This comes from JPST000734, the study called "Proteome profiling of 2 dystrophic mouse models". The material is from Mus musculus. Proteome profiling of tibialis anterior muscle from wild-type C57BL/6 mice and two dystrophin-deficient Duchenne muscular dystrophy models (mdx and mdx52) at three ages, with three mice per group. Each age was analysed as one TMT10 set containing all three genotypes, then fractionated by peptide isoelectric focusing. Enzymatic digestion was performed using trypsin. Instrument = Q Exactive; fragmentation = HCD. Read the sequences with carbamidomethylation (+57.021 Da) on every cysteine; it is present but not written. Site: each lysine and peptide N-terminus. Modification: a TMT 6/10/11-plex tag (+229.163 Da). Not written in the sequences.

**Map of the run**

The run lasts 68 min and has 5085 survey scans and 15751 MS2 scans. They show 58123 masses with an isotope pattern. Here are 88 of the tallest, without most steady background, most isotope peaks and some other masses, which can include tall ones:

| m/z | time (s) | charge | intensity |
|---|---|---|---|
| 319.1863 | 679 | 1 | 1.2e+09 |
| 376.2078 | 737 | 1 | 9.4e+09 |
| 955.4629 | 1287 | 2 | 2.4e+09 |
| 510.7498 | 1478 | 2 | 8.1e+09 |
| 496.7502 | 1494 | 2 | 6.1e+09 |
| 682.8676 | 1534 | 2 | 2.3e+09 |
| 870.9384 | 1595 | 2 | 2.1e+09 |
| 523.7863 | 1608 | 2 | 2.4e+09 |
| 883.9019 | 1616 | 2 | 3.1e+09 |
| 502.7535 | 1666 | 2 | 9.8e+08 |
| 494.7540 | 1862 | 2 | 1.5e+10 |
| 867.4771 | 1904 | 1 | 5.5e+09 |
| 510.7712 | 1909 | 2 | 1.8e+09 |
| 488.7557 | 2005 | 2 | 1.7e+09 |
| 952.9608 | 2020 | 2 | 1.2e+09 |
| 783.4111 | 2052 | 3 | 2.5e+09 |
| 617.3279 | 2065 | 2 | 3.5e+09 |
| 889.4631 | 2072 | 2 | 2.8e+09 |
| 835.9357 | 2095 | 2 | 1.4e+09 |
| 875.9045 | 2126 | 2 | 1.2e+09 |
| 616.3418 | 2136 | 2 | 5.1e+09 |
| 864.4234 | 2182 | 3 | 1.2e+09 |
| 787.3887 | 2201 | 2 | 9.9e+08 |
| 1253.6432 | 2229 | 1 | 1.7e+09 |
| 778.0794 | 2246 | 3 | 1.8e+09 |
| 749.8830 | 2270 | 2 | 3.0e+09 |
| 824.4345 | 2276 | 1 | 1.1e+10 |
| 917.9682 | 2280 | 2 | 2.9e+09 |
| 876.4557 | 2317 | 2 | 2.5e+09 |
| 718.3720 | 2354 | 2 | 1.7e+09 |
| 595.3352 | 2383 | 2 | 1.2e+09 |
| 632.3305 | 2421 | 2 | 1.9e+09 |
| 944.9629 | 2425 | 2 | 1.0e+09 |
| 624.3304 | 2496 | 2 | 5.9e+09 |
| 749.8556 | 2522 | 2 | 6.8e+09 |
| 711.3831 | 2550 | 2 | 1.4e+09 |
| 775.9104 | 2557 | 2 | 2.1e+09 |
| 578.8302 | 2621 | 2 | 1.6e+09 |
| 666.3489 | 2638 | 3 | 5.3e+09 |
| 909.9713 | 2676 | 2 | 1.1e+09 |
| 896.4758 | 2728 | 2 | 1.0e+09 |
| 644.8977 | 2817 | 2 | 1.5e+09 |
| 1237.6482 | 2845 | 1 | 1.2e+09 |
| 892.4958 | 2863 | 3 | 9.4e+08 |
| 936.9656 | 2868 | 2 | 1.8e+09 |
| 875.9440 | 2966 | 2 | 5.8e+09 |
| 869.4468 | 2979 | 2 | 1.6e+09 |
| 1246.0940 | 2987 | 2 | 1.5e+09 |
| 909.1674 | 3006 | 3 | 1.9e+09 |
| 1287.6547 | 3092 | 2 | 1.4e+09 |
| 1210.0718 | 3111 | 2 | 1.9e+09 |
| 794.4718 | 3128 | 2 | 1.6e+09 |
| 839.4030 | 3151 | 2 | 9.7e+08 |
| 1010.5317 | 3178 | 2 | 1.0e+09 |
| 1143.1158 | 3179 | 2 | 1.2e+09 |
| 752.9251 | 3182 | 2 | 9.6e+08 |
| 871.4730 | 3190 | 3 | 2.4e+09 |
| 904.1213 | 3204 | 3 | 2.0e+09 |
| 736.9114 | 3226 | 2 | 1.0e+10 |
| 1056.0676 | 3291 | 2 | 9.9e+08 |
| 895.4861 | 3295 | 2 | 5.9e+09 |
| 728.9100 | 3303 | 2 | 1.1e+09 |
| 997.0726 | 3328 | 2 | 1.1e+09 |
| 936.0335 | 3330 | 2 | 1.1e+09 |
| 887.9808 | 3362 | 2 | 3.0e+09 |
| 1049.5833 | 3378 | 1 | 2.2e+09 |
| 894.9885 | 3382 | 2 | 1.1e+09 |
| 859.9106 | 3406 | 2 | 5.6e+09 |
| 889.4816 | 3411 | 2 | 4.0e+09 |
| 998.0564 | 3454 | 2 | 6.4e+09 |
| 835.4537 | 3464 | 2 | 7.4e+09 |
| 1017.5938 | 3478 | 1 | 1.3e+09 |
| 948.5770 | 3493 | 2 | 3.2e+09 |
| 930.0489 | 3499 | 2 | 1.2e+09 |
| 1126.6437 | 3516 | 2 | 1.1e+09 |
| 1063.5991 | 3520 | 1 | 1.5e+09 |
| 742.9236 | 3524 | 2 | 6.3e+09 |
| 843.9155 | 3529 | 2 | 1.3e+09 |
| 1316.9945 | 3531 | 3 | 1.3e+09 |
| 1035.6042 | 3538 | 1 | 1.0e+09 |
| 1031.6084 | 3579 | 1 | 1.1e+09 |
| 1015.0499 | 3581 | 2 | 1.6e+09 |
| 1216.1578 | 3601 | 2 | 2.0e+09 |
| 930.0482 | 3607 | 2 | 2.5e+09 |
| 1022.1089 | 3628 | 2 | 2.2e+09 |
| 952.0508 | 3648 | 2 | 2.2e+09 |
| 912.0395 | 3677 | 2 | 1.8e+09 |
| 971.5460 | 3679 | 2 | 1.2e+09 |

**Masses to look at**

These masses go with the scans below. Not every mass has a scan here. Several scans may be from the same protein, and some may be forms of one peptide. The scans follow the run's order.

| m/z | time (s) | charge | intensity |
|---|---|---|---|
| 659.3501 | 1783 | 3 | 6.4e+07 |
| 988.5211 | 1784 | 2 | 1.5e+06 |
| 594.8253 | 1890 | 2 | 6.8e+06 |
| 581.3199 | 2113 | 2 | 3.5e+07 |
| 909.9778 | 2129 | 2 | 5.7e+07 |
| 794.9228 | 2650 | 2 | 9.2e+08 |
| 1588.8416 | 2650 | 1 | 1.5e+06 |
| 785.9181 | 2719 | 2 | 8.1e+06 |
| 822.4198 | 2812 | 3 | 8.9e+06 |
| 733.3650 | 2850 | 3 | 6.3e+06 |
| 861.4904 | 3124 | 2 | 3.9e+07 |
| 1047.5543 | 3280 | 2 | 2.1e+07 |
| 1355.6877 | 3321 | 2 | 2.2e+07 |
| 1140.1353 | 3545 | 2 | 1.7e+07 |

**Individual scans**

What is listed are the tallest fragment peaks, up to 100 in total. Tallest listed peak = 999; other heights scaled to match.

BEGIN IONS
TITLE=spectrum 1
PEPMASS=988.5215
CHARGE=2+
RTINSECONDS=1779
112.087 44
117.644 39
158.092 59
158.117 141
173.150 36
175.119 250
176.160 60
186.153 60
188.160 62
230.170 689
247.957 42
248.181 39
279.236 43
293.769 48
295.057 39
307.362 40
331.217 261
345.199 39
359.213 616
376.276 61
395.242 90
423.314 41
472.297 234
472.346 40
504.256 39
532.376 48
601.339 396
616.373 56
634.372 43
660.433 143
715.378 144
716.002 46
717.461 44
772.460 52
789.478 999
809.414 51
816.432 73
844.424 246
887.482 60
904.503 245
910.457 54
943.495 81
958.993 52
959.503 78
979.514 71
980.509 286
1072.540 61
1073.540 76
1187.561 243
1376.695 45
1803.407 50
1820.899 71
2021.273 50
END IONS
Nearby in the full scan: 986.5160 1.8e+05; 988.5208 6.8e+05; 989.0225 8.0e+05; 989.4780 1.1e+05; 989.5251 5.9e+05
Interpretation: ELENEVEN(+0.98)EQKR [secure]
Peak assignments:
112.087  R-NH3 immonium
158.092  y1-NH3
175.119  y1
230.170  tag ion
331.217  a1
359.213  b1
472.297  b2
532.376  y2
601.339  b3
660.433  y3
715.378  b4
789.478  y4
809.414  y11(2+)
816.432  a5
844.424  b5
887.482  y5-NH3
904.503  y5
943.495  b6
979.514  precursor-H2O(2+)
1072.540  b7
1073.540  b7 M+1
1187.561  b8

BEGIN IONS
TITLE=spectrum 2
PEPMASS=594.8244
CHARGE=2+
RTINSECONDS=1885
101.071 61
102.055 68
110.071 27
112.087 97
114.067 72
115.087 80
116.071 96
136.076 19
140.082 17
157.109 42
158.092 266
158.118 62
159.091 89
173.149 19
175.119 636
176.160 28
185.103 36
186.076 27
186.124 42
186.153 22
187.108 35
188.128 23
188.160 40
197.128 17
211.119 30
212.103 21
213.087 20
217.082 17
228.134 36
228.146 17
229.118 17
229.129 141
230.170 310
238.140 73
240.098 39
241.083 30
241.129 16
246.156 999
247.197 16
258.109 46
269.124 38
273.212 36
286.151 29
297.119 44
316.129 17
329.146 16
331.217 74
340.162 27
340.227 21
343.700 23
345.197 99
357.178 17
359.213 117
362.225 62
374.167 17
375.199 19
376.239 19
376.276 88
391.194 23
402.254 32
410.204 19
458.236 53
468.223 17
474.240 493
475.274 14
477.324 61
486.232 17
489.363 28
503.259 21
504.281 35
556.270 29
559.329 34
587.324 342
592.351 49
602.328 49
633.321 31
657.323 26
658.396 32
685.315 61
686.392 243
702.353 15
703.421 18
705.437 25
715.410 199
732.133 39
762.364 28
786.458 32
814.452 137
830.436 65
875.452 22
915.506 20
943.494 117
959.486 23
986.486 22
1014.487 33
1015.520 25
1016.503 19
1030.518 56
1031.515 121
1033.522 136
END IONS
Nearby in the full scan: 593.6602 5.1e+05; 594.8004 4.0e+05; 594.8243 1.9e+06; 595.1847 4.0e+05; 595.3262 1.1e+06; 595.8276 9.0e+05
Interpretation: EDIVQEAR [secure]
Peak assignments:
101.071  Q immonium
102.055  E immonium
112.087  R-NH3 immonium
157.109  y1-H2O
158.092  y1-NH3
175.119  y1
228.134  VQ internal
228.146  y2-H2O
229.118  DI internal
229.129  y2-NH3
230.170  tag ion
240.098  QE-H2O internal
246.156  y2
258.109  QE internal
329.146  QEA internal
331.217  a1
357.178  VQE internal
359.213  b1
375.199  y3
474.240  b2
486.232  y4-NH3
503.259  y4
559.329  a3
587.324  b3
602.328  y5
658.396  a4
686.392  b4
715.410  y6
786.458  a5
814.452  b5
830.436  y7
943.494  b6

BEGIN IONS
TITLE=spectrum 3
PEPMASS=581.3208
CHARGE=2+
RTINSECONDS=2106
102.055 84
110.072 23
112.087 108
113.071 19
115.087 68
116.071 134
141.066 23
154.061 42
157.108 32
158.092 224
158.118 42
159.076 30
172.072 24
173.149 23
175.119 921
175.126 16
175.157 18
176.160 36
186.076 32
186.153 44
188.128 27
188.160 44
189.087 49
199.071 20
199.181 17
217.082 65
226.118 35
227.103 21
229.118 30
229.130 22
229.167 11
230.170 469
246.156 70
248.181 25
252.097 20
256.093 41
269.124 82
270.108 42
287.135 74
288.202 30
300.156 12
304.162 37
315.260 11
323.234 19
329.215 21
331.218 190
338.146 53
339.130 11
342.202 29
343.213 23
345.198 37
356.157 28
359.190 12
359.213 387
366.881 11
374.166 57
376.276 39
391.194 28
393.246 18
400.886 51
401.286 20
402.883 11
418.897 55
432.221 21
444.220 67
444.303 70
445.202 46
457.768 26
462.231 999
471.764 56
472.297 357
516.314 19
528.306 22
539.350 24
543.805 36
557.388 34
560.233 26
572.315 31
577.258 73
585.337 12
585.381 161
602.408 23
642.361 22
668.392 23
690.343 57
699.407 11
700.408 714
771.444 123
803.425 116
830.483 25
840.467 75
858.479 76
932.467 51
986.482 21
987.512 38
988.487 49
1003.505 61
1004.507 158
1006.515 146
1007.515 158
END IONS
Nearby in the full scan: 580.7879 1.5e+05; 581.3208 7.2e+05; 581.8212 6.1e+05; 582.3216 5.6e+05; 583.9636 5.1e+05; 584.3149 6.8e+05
Interpretation: ELLDASER [secure]
Peak assignments:
102.055  E immonium
112.087  R-NH3 immonium
141.066  AS-H2O internal
157.108  y1-H2O
158.092  y1-NH3
159.076  AS internal
175.119  y1
189.087  SE-CO internal
199.071  SE-H2O internal
217.082  SE internal
229.118  LD internal
230.170  tag ion
287.135  y2-NH3
300.156  LDA internal
304.162  y2
331.218  a1
342.202  LLD internal
359.213  b1
374.166  y3-NH3
391.194  y3
444.220  y4-H2O
444.303  a2
445.202  y4-NH3
462.231  y4
472.297  b2
557.388  a3
560.233  y5-NH3
572.315  precursor-H2O(2+)
577.258  y5
585.381  b3
690.343  y6
700.408  b4
771.444  b5
803.425  y7
830.483  a6
840.467  b6-H2O
858.479  b6
987.512  b7

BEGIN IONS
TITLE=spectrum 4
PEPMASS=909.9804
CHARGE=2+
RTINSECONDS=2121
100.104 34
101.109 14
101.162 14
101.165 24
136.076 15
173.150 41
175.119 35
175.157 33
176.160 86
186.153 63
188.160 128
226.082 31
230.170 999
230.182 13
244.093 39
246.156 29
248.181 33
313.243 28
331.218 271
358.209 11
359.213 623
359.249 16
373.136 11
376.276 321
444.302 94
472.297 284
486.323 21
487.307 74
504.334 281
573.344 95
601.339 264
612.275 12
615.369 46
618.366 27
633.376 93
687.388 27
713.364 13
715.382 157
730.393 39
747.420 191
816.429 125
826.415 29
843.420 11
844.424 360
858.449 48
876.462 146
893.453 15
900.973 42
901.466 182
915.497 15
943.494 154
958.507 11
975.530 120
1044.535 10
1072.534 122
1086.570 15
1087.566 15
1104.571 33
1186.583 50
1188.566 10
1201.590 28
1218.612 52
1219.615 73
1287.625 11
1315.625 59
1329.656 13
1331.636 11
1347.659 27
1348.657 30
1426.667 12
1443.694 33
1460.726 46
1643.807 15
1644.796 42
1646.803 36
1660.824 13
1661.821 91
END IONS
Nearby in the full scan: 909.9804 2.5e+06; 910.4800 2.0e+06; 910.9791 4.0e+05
Compared with scan 1, the neutral mass is about 157.08 Da lighter. Recurring here: scan 1's b1, b2, b3, b4, b5, b6 and b7. Shifted by that mass: scan 1's y5 to 747.420 (y4 here).
Interpretation: ELENEVENEQK [secure]
Peak assignments:
226.082  EN-H2O internal
230.170  tag ion
244.093  EN internal
331.218  a1
359.213  b1
359.249  y1-NH3
373.136  ENE internal
376.276  y1
444.302  a2
472.297  b2
486.323  y2-H2O
487.307  y2-NH3
504.334  y2
573.344  a3
601.339  b3
615.369  y3-H2O
633.376  y3
687.388  a4
715.382  b4
730.393  y4-NH3
747.420  y4
816.429  a5
826.415  b5-H2O
844.424  b5
858.449  y5-H2O
876.462  y5
900.973  precursor-H2O(2+)
901.466  precursor-NH3(2+)
915.497  a6
943.494  b6
958.507  y6-NH3
975.530  y6
1044.535  a7
1072.534  b7
1086.570  y7-H2O
1087.566  y7-H2O M+1
1104.571  y7
1186.583  b8
1201.590  y8-NH3
1218.612  y8
1219.615  y8 M+1
1287.625  a9
1315.625  b9
1329.656  y9-H2O
1347.659  y9
1348.657  y9 M+1

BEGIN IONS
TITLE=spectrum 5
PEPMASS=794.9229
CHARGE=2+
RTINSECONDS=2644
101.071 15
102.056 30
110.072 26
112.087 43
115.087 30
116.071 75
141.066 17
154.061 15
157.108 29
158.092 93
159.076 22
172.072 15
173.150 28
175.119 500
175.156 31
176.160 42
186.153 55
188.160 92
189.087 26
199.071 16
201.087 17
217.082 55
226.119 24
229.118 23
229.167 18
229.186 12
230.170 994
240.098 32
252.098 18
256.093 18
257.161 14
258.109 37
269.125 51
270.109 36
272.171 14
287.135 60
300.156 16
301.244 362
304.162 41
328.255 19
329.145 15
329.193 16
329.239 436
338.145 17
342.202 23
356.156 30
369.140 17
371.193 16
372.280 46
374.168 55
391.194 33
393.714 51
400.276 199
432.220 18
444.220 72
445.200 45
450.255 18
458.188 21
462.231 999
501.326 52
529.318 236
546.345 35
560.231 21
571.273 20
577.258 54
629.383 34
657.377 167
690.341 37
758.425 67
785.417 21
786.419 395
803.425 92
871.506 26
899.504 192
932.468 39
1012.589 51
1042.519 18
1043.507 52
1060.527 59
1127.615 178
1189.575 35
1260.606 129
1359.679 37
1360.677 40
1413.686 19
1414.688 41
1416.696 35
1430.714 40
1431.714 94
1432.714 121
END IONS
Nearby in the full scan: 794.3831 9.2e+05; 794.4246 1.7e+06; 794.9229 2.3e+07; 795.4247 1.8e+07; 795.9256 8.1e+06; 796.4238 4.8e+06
Relative to scan 3, this peptide measures about 427.20 Da heavier. Recurring here: scan 3's y1, y2, y3, y4, y5, y6 and y7. Shifted by that mass: scan 3's b1 to 786.419 (b5 here), b2 to 899.504 (b6 here), b3 to 1012.589 (b7 here), b4 to 1127.615 (b8 here).
Interpretation: VAEQELLDASER [secure]
Peak assignments:
101.071  Q immonium
102.056  E immonium
112.087  R-NH3 immonium
141.066  AS-H2O internal
157.108  y1-H2O
158.092  y1-NH3
159.076  AS internal
175.119  y1
189.087  SE-CO internal
199.071  SE-H2O internal
201.087  AE internal
217.082  SE internal
229.118  LD internal
230.170  tag ion
240.098  EQ-H2O internal
258.109  EQ internal
287.135  y2-NH3
300.156  LDA internal
301.244  a1
304.162  y2
329.145  AEQ internal
329.239  b1
342.202  LLD internal
371.193  QEL internal
372.280  a2
374.168  y3-NH3
391.194  y3
400.276  b2
444.220  y4-H2O
445.200  y4-NH3
458.188  AEQE internal
462.231  y4
501.326  a3
529.318  b3
560.231  y5-NH3
577.258  y5
629.383  a4
657.377  b4
690.341  y6
758.425  a5
785.417  y7-H2O
786.419  b5
803.425  y7
871.506  a6
899.504  b6
932.468  y8
1012.589  b7
1042.519  y9-H2O
1043.507  y9-NH3
1060.527  y9
1127.615  b8
1189.575  y10
1260.606  y11

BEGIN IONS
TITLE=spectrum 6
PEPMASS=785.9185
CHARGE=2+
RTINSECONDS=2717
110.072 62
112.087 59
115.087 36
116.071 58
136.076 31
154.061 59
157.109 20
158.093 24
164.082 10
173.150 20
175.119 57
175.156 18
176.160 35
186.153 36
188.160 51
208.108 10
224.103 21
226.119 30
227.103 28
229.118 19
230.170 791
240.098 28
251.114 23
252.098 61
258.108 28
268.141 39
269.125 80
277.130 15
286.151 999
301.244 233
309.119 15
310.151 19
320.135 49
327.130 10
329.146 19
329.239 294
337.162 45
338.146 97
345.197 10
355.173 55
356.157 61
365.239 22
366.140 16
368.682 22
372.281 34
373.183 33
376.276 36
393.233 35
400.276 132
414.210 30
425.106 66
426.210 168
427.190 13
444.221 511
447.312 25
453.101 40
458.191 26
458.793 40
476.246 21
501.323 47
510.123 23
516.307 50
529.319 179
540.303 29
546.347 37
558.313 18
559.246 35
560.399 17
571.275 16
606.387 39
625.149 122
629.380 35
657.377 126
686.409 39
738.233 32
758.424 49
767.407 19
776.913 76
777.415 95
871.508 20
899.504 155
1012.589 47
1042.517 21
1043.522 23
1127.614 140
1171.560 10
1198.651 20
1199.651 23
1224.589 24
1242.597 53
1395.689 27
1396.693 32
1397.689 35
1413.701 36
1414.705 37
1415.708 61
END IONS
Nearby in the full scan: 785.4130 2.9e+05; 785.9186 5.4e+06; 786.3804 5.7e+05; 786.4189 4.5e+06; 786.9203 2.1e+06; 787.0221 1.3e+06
Compared with scan 5, the neutral mass is about 18.01 Da lighter. Shared peaks include that scan's b1, b2, b3, b4, b6, b7, b8 and y1. Shifted by that mass: scan 5's y2 to 286.151, y3 to 373.183, y4 to 444.221, y5 to 559.246, y9 to 1042.517.
Interpretation: VAEQELLDASE(-18.01)R [probable]
Peak assignments:
112.087  R-NH3 immonium
157.109  y1-H2O
158.093  y1-NH3
175.119  y1
229.118  LD internal
230.170  tag ion
240.098  EQ-H2O internal
258.108  EQ internal
268.141  y2-H2O
269.125  y2-NH3
286.151  y2
301.244  a1
329.146  AEQ internal
329.239  b1
355.173  y3-H2O
356.157  y3-NH3
372.281  a2
373.183  y3
400.276  b2
426.210  y4-H2O
427.190  y4-NH3
444.221  y4
458.191  AEQE internal
501.323  a3
529.319  b3
559.246  y5
629.380  a4
657.377  b4
767.407  y7-H2O
776.913  precursor-H2O(2+)
777.415  precursor-H2O(2+) M+1
871.508  a6
899.504  b6
1012.589  b7
1042.517  y9
1043.522  y9 M+1
1127.614  b8
1171.560  y10
1198.651  b9
1199.651  b9 M+1
1224.589  y11-H2O
1242.597  y11

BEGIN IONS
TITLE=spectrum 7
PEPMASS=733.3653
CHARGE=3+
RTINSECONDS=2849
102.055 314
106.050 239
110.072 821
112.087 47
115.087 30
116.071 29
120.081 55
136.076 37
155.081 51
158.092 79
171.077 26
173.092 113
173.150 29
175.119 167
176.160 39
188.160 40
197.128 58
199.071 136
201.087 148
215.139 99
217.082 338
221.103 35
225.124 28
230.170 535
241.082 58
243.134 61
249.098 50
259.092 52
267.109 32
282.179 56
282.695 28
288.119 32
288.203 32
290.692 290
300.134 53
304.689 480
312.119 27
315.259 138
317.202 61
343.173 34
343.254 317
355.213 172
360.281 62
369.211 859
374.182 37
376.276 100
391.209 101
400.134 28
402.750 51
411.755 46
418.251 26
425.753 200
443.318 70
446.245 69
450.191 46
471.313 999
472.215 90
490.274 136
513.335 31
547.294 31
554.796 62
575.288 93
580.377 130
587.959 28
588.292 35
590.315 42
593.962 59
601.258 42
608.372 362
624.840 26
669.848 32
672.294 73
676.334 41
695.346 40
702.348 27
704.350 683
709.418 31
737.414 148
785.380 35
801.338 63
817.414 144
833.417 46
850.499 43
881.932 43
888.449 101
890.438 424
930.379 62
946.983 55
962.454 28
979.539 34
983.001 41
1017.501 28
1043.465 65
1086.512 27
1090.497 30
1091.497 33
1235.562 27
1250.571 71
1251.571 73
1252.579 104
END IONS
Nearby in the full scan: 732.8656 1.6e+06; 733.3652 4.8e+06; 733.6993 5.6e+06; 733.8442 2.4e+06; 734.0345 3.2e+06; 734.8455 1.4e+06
Interpretation: IQHELEEAEERADIAES [uncertain] / LQHELEEAEERADIAES [uncertain]
The sequence fits with Ile and with Leu.
Peak assignments, assuming the first:
102.055  E immonium
106.050  y1
110.072  H immonium
112.087  R-NH3 immonium
173.092  EA-CO internal
201.087  EA internal
215.139  EL-CO internal
217.082  y2-H2O
225.124  EL-H2O internal
230.170  tag ion
241.082  EE-H2O internal
243.134  EL internal
249.098  HE-H2O internal
259.092  EE internal
267.109  HE internal
288.119  y3-H2O
304.689  b3(2+)
315.259  a1
343.173  RAD internal
343.254  b1
369.211  b4(2+)
425.753  b5(2+)
443.318  a2
471.313  b2
472.215  ERAD internal
490.274  b6(2+)
554.796  b7(2+)
580.377  a3
590.315  b8(2+)
608.372  b3
709.418  a4
737.414  b4
850.499  b5
881.932  b13-NH3(2+)
946.983  b14(2+)
979.539  b6
1090.497  y10
1091.497  y10 M+1

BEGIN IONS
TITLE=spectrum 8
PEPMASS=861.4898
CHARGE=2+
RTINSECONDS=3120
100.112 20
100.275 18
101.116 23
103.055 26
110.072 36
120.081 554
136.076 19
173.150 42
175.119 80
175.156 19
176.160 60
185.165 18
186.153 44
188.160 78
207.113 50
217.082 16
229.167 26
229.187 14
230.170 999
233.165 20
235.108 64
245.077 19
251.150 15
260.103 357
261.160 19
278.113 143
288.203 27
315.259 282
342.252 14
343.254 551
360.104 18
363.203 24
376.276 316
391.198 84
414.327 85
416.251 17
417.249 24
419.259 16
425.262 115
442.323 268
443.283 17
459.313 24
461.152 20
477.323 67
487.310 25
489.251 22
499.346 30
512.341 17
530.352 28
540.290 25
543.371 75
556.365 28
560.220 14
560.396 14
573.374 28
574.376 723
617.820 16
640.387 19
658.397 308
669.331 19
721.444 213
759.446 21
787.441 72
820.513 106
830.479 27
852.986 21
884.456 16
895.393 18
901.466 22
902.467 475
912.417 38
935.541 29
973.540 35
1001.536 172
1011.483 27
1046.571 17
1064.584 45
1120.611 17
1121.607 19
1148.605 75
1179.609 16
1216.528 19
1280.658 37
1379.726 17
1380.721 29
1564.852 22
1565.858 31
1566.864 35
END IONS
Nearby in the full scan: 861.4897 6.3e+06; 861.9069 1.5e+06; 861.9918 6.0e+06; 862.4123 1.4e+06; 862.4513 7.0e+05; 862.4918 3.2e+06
Interpretation: LVTDEDVFPTK [secure]
Peak assignments:
120.081  F immonium
217.082  TD internal
230.170  tag ion
245.077  DE internal
315.259  a1
343.254  b1
360.104  DED internal
376.276  y1
414.327  a2
442.323  b2
459.313  y2-H2O
461.152  TDED internal
477.323  y2
543.371  b3
556.365  y3-H2O
574.376  y3
640.387  b4-H2O
658.397  b4
721.444  y4
759.446  a5
787.441  b5
820.513  y5
884.456  b6-H2O
902.467  b6
935.541  y6
973.540  a7
1001.536  b7
1046.571  y7-H2O
1064.584  y7
1120.611  a8
1121.607  a8 M+1
1148.605  b8
1179.609  y8
1280.658  y9
1379.726  y10

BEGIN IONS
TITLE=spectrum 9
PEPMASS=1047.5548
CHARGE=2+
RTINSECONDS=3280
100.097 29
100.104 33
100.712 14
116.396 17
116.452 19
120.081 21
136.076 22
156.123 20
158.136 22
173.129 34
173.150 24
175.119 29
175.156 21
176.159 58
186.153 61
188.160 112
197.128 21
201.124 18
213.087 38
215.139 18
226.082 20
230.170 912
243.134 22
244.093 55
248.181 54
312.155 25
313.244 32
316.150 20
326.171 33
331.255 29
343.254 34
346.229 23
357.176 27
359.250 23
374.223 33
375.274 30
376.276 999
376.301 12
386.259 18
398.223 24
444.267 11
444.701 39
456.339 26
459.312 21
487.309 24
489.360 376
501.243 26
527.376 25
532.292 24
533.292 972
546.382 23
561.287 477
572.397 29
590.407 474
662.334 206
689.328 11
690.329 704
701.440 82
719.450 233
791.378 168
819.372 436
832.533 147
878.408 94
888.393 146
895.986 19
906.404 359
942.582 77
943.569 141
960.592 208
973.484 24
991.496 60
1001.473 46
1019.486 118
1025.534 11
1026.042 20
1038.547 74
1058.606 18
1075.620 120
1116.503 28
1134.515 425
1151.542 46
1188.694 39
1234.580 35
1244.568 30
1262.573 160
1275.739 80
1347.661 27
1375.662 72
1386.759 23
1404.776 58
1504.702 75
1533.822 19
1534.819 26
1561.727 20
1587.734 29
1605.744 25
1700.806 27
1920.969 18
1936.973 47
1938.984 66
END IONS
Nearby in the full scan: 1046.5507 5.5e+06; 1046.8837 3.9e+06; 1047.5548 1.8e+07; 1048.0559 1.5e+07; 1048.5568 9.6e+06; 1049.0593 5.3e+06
Interpretation: N(-17.03)AYEESLDQLETLK [favoured]
Peak assignments:
136.076  Y immonium
173.129  SL-CO internal
197.128  TL-H2O internal
201.124  SL internal
215.139  TL internal
230.170  tag ion
243.134  LE internal
244.093  DQ internal
316.150  SLD internal
357.176  LDQ internal
359.250  y1-NH3
376.276  y1
398.223  b2
489.360  y2
533.292  a3
561.287  b3
572.397  y3-H2O
590.407  y3
662.334  a4
690.329  b4
701.440  y4-H2O
719.450  y4
791.378  a5
819.372  b5
832.533  y5
878.408  a6
888.393  b6-H2O
906.404  b6
942.582  y6-H2O
943.569  y6-NH3
960.592  y6
991.496  a7
1001.473  b7-H2O
1019.486  b7
1038.547  precursor-H2O(2+)
1075.620  y7
1116.503  b8-H2O
1134.515  b8
1188.694  y8
1234.580  a9
1244.568  b9-H2O
1262.573  b9
1275.739  y9
1347.661  a10
1375.662  b10
1386.759  y10-H2O
1404.776  y10
1504.702  b11
1533.822  y11
1534.819  y11 M+1
1587.734  b12-H2O
1605.744  b12
1700.806  b13-H2O

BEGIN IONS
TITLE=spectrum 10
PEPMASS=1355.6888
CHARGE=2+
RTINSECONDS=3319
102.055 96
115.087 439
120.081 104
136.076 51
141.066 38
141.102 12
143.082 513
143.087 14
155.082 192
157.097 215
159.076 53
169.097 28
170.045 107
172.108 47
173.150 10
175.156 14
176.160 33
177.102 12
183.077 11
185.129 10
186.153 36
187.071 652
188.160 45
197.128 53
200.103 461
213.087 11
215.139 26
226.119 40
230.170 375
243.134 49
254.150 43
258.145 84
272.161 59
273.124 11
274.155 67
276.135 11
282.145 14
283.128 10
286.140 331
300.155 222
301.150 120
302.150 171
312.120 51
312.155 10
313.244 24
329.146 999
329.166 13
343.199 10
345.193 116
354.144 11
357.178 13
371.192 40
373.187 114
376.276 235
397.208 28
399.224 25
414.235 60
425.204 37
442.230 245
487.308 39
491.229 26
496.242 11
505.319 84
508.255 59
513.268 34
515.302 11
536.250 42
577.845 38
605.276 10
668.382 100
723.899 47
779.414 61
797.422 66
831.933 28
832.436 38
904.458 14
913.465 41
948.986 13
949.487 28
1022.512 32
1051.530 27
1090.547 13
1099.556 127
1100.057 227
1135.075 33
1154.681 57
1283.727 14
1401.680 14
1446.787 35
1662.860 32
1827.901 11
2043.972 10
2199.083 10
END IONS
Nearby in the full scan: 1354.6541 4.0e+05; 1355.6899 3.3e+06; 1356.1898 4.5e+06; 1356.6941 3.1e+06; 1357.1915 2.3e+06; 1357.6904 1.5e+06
Interpretation: unidentified

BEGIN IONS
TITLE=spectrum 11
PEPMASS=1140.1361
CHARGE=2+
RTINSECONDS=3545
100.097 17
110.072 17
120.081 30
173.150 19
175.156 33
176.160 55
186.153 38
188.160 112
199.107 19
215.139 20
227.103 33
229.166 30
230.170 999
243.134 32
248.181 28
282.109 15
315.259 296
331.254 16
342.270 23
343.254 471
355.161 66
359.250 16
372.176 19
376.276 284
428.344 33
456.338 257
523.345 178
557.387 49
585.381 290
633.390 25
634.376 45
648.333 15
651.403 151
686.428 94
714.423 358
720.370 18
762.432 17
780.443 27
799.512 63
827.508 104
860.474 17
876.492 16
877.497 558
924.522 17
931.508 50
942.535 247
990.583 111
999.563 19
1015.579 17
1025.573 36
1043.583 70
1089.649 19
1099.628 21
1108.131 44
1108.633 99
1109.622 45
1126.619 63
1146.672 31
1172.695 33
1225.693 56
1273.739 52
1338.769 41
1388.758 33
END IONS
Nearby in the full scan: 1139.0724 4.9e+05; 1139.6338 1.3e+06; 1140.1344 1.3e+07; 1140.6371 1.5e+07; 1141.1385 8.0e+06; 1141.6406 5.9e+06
Interpretation: ILEEIDTM(+15.99)VLPEQFK [secure]
Peak assignments:
120.081  F immonium
199.107  PE-CO internal
215.139  LE-CO internal
227.103  PE internal
230.170  tag ion
243.134  LE internal
315.259  a1
343.254  b1
355.161  PEQ internal
359.250  y1-NH3
372.176  LEE internal
376.276  y1
428.344  a2
456.338  b2
523.345  y2
557.387  a3
585.381  b3
633.390  y3-H2O
634.376  y3-NH3
651.403  y3
686.428  a4
714.423  b4
762.432  y4-H2O
780.443  y4
799.512  a5
827.508  b5
860.474  y5-NH3
877.497  y5
924.522  b6-H2O
942.535  b6
990.583  y6
1025.573  b7-H2O
1043.583  b7
1089.649  y7
1108.131  precursor-CH4SO(2+)
1108.633  precursor-CH4SO(2+) M+1
1126.619  b8-CH4SO
1172.695  y8-CH4SO
1225.693  b9-CH4SO
1273.739  y9-CH4SO
1338.769  b10-CH4SO
1388.758  y10-CH4SO

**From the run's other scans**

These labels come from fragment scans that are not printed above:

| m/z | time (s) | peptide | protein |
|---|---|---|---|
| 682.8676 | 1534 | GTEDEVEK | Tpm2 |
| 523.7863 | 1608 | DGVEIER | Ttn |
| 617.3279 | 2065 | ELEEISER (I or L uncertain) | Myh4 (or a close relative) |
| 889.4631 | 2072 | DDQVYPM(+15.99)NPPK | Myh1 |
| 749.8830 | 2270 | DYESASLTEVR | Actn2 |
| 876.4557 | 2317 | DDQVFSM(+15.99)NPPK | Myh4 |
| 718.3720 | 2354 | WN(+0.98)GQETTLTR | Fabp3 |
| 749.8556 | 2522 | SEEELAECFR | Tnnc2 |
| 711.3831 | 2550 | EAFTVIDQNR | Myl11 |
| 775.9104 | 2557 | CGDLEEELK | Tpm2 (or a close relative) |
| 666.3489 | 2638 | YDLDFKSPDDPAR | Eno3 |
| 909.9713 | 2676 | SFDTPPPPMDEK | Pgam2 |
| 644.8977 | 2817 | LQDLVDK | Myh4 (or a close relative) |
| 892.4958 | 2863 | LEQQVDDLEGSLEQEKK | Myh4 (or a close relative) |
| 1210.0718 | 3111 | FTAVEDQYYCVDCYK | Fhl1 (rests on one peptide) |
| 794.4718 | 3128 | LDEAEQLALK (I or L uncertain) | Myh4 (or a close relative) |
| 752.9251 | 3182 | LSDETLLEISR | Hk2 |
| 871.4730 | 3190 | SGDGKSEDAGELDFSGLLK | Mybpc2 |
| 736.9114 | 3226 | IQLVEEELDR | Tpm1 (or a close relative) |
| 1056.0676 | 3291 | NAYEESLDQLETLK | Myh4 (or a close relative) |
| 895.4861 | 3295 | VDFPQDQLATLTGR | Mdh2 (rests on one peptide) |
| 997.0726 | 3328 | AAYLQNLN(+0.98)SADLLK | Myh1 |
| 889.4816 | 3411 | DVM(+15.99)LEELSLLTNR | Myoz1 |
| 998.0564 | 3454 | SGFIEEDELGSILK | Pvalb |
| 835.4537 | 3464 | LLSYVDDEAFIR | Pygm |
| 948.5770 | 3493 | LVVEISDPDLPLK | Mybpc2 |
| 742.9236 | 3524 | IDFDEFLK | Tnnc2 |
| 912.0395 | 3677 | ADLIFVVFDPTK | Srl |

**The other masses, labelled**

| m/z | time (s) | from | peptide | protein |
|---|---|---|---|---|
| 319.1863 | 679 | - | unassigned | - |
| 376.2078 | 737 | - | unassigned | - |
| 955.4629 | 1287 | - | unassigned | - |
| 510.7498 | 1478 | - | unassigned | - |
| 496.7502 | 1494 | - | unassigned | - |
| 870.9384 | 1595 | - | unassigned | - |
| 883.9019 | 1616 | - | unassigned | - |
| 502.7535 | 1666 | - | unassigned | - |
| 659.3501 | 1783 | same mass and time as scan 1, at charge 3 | ELENEVEN(+0.98)EQKR | Myh4 |
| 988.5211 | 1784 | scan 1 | ELENEVEN(+0.98)EQKR | Myh4 |
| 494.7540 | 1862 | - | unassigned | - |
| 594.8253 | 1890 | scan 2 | EDIVQEAR | Myh4 (or a close relative) |
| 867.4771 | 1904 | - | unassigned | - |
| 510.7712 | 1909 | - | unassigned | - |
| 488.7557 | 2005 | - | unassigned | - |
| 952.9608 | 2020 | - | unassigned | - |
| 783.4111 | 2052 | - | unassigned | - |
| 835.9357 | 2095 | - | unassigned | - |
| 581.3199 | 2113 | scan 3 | ELLDASER | Myh4 (or a close relative) |
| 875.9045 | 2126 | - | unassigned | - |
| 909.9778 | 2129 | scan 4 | ELENEVENEQK | Myh4 |
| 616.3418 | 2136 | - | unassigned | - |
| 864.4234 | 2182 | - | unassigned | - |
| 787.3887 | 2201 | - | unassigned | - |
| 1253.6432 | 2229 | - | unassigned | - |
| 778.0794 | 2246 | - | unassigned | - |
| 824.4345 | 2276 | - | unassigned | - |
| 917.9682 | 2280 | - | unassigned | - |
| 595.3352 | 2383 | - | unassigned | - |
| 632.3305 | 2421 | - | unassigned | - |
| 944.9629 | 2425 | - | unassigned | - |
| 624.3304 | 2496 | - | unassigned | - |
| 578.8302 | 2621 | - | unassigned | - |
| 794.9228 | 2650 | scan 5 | VAEQELLDASER | Myh4 |
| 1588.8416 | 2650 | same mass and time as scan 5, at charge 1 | VAEQELLDASER | Myh4 |
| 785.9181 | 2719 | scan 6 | VAEQELLDASE(-18.01)R | Myh4 |
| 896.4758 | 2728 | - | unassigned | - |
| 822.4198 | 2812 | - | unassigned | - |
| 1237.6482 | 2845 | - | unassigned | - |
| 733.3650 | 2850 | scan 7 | IQHELEEAEERADIAES (I or L uncertain) | Myh4 (or a close relative) |
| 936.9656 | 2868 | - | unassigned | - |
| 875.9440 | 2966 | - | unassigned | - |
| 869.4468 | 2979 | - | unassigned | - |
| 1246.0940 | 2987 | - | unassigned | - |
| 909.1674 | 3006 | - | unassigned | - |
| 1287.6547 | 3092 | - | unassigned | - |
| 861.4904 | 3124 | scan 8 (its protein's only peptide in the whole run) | LVTDEDVFPTK | Mob2 (rests on one peptide) |
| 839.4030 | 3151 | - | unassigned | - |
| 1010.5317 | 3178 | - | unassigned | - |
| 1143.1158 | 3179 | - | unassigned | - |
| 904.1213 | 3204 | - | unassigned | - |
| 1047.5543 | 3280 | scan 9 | N(-17.03)AYEESLDQLETLK (uncertain) | Myh4 (or a close relative), if the peptide is right |
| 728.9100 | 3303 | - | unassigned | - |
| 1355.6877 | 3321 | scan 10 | unassigned | - |
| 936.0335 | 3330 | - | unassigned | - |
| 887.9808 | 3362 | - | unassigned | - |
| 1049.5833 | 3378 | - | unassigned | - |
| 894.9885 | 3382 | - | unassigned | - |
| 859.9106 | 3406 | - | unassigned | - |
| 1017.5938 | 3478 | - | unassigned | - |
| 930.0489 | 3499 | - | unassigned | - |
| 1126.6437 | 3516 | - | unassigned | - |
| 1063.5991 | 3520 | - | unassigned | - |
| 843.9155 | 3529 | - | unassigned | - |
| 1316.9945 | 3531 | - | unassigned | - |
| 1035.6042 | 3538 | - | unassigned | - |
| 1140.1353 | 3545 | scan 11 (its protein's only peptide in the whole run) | ILEEIDTM(+15.99)VLPEQFK | Bag1 (rests on one peptide) |
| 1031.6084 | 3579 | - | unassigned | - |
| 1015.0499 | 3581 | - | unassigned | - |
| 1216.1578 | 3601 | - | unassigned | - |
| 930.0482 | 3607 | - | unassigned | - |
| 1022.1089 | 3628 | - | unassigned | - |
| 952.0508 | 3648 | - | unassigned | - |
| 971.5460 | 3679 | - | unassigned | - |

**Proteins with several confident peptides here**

- Scans 1, 2, 3, 4, 5, 6 and 7: 6 peptides of Myosin-4 (Myh4, Q5SX39). These scans cover residues 1705-1716, 1746-1753, 1825-1836 and 1903-1919 of its 1939 residues. 3 of the peptides could also come from a close relative. Scan 9 may belong here too.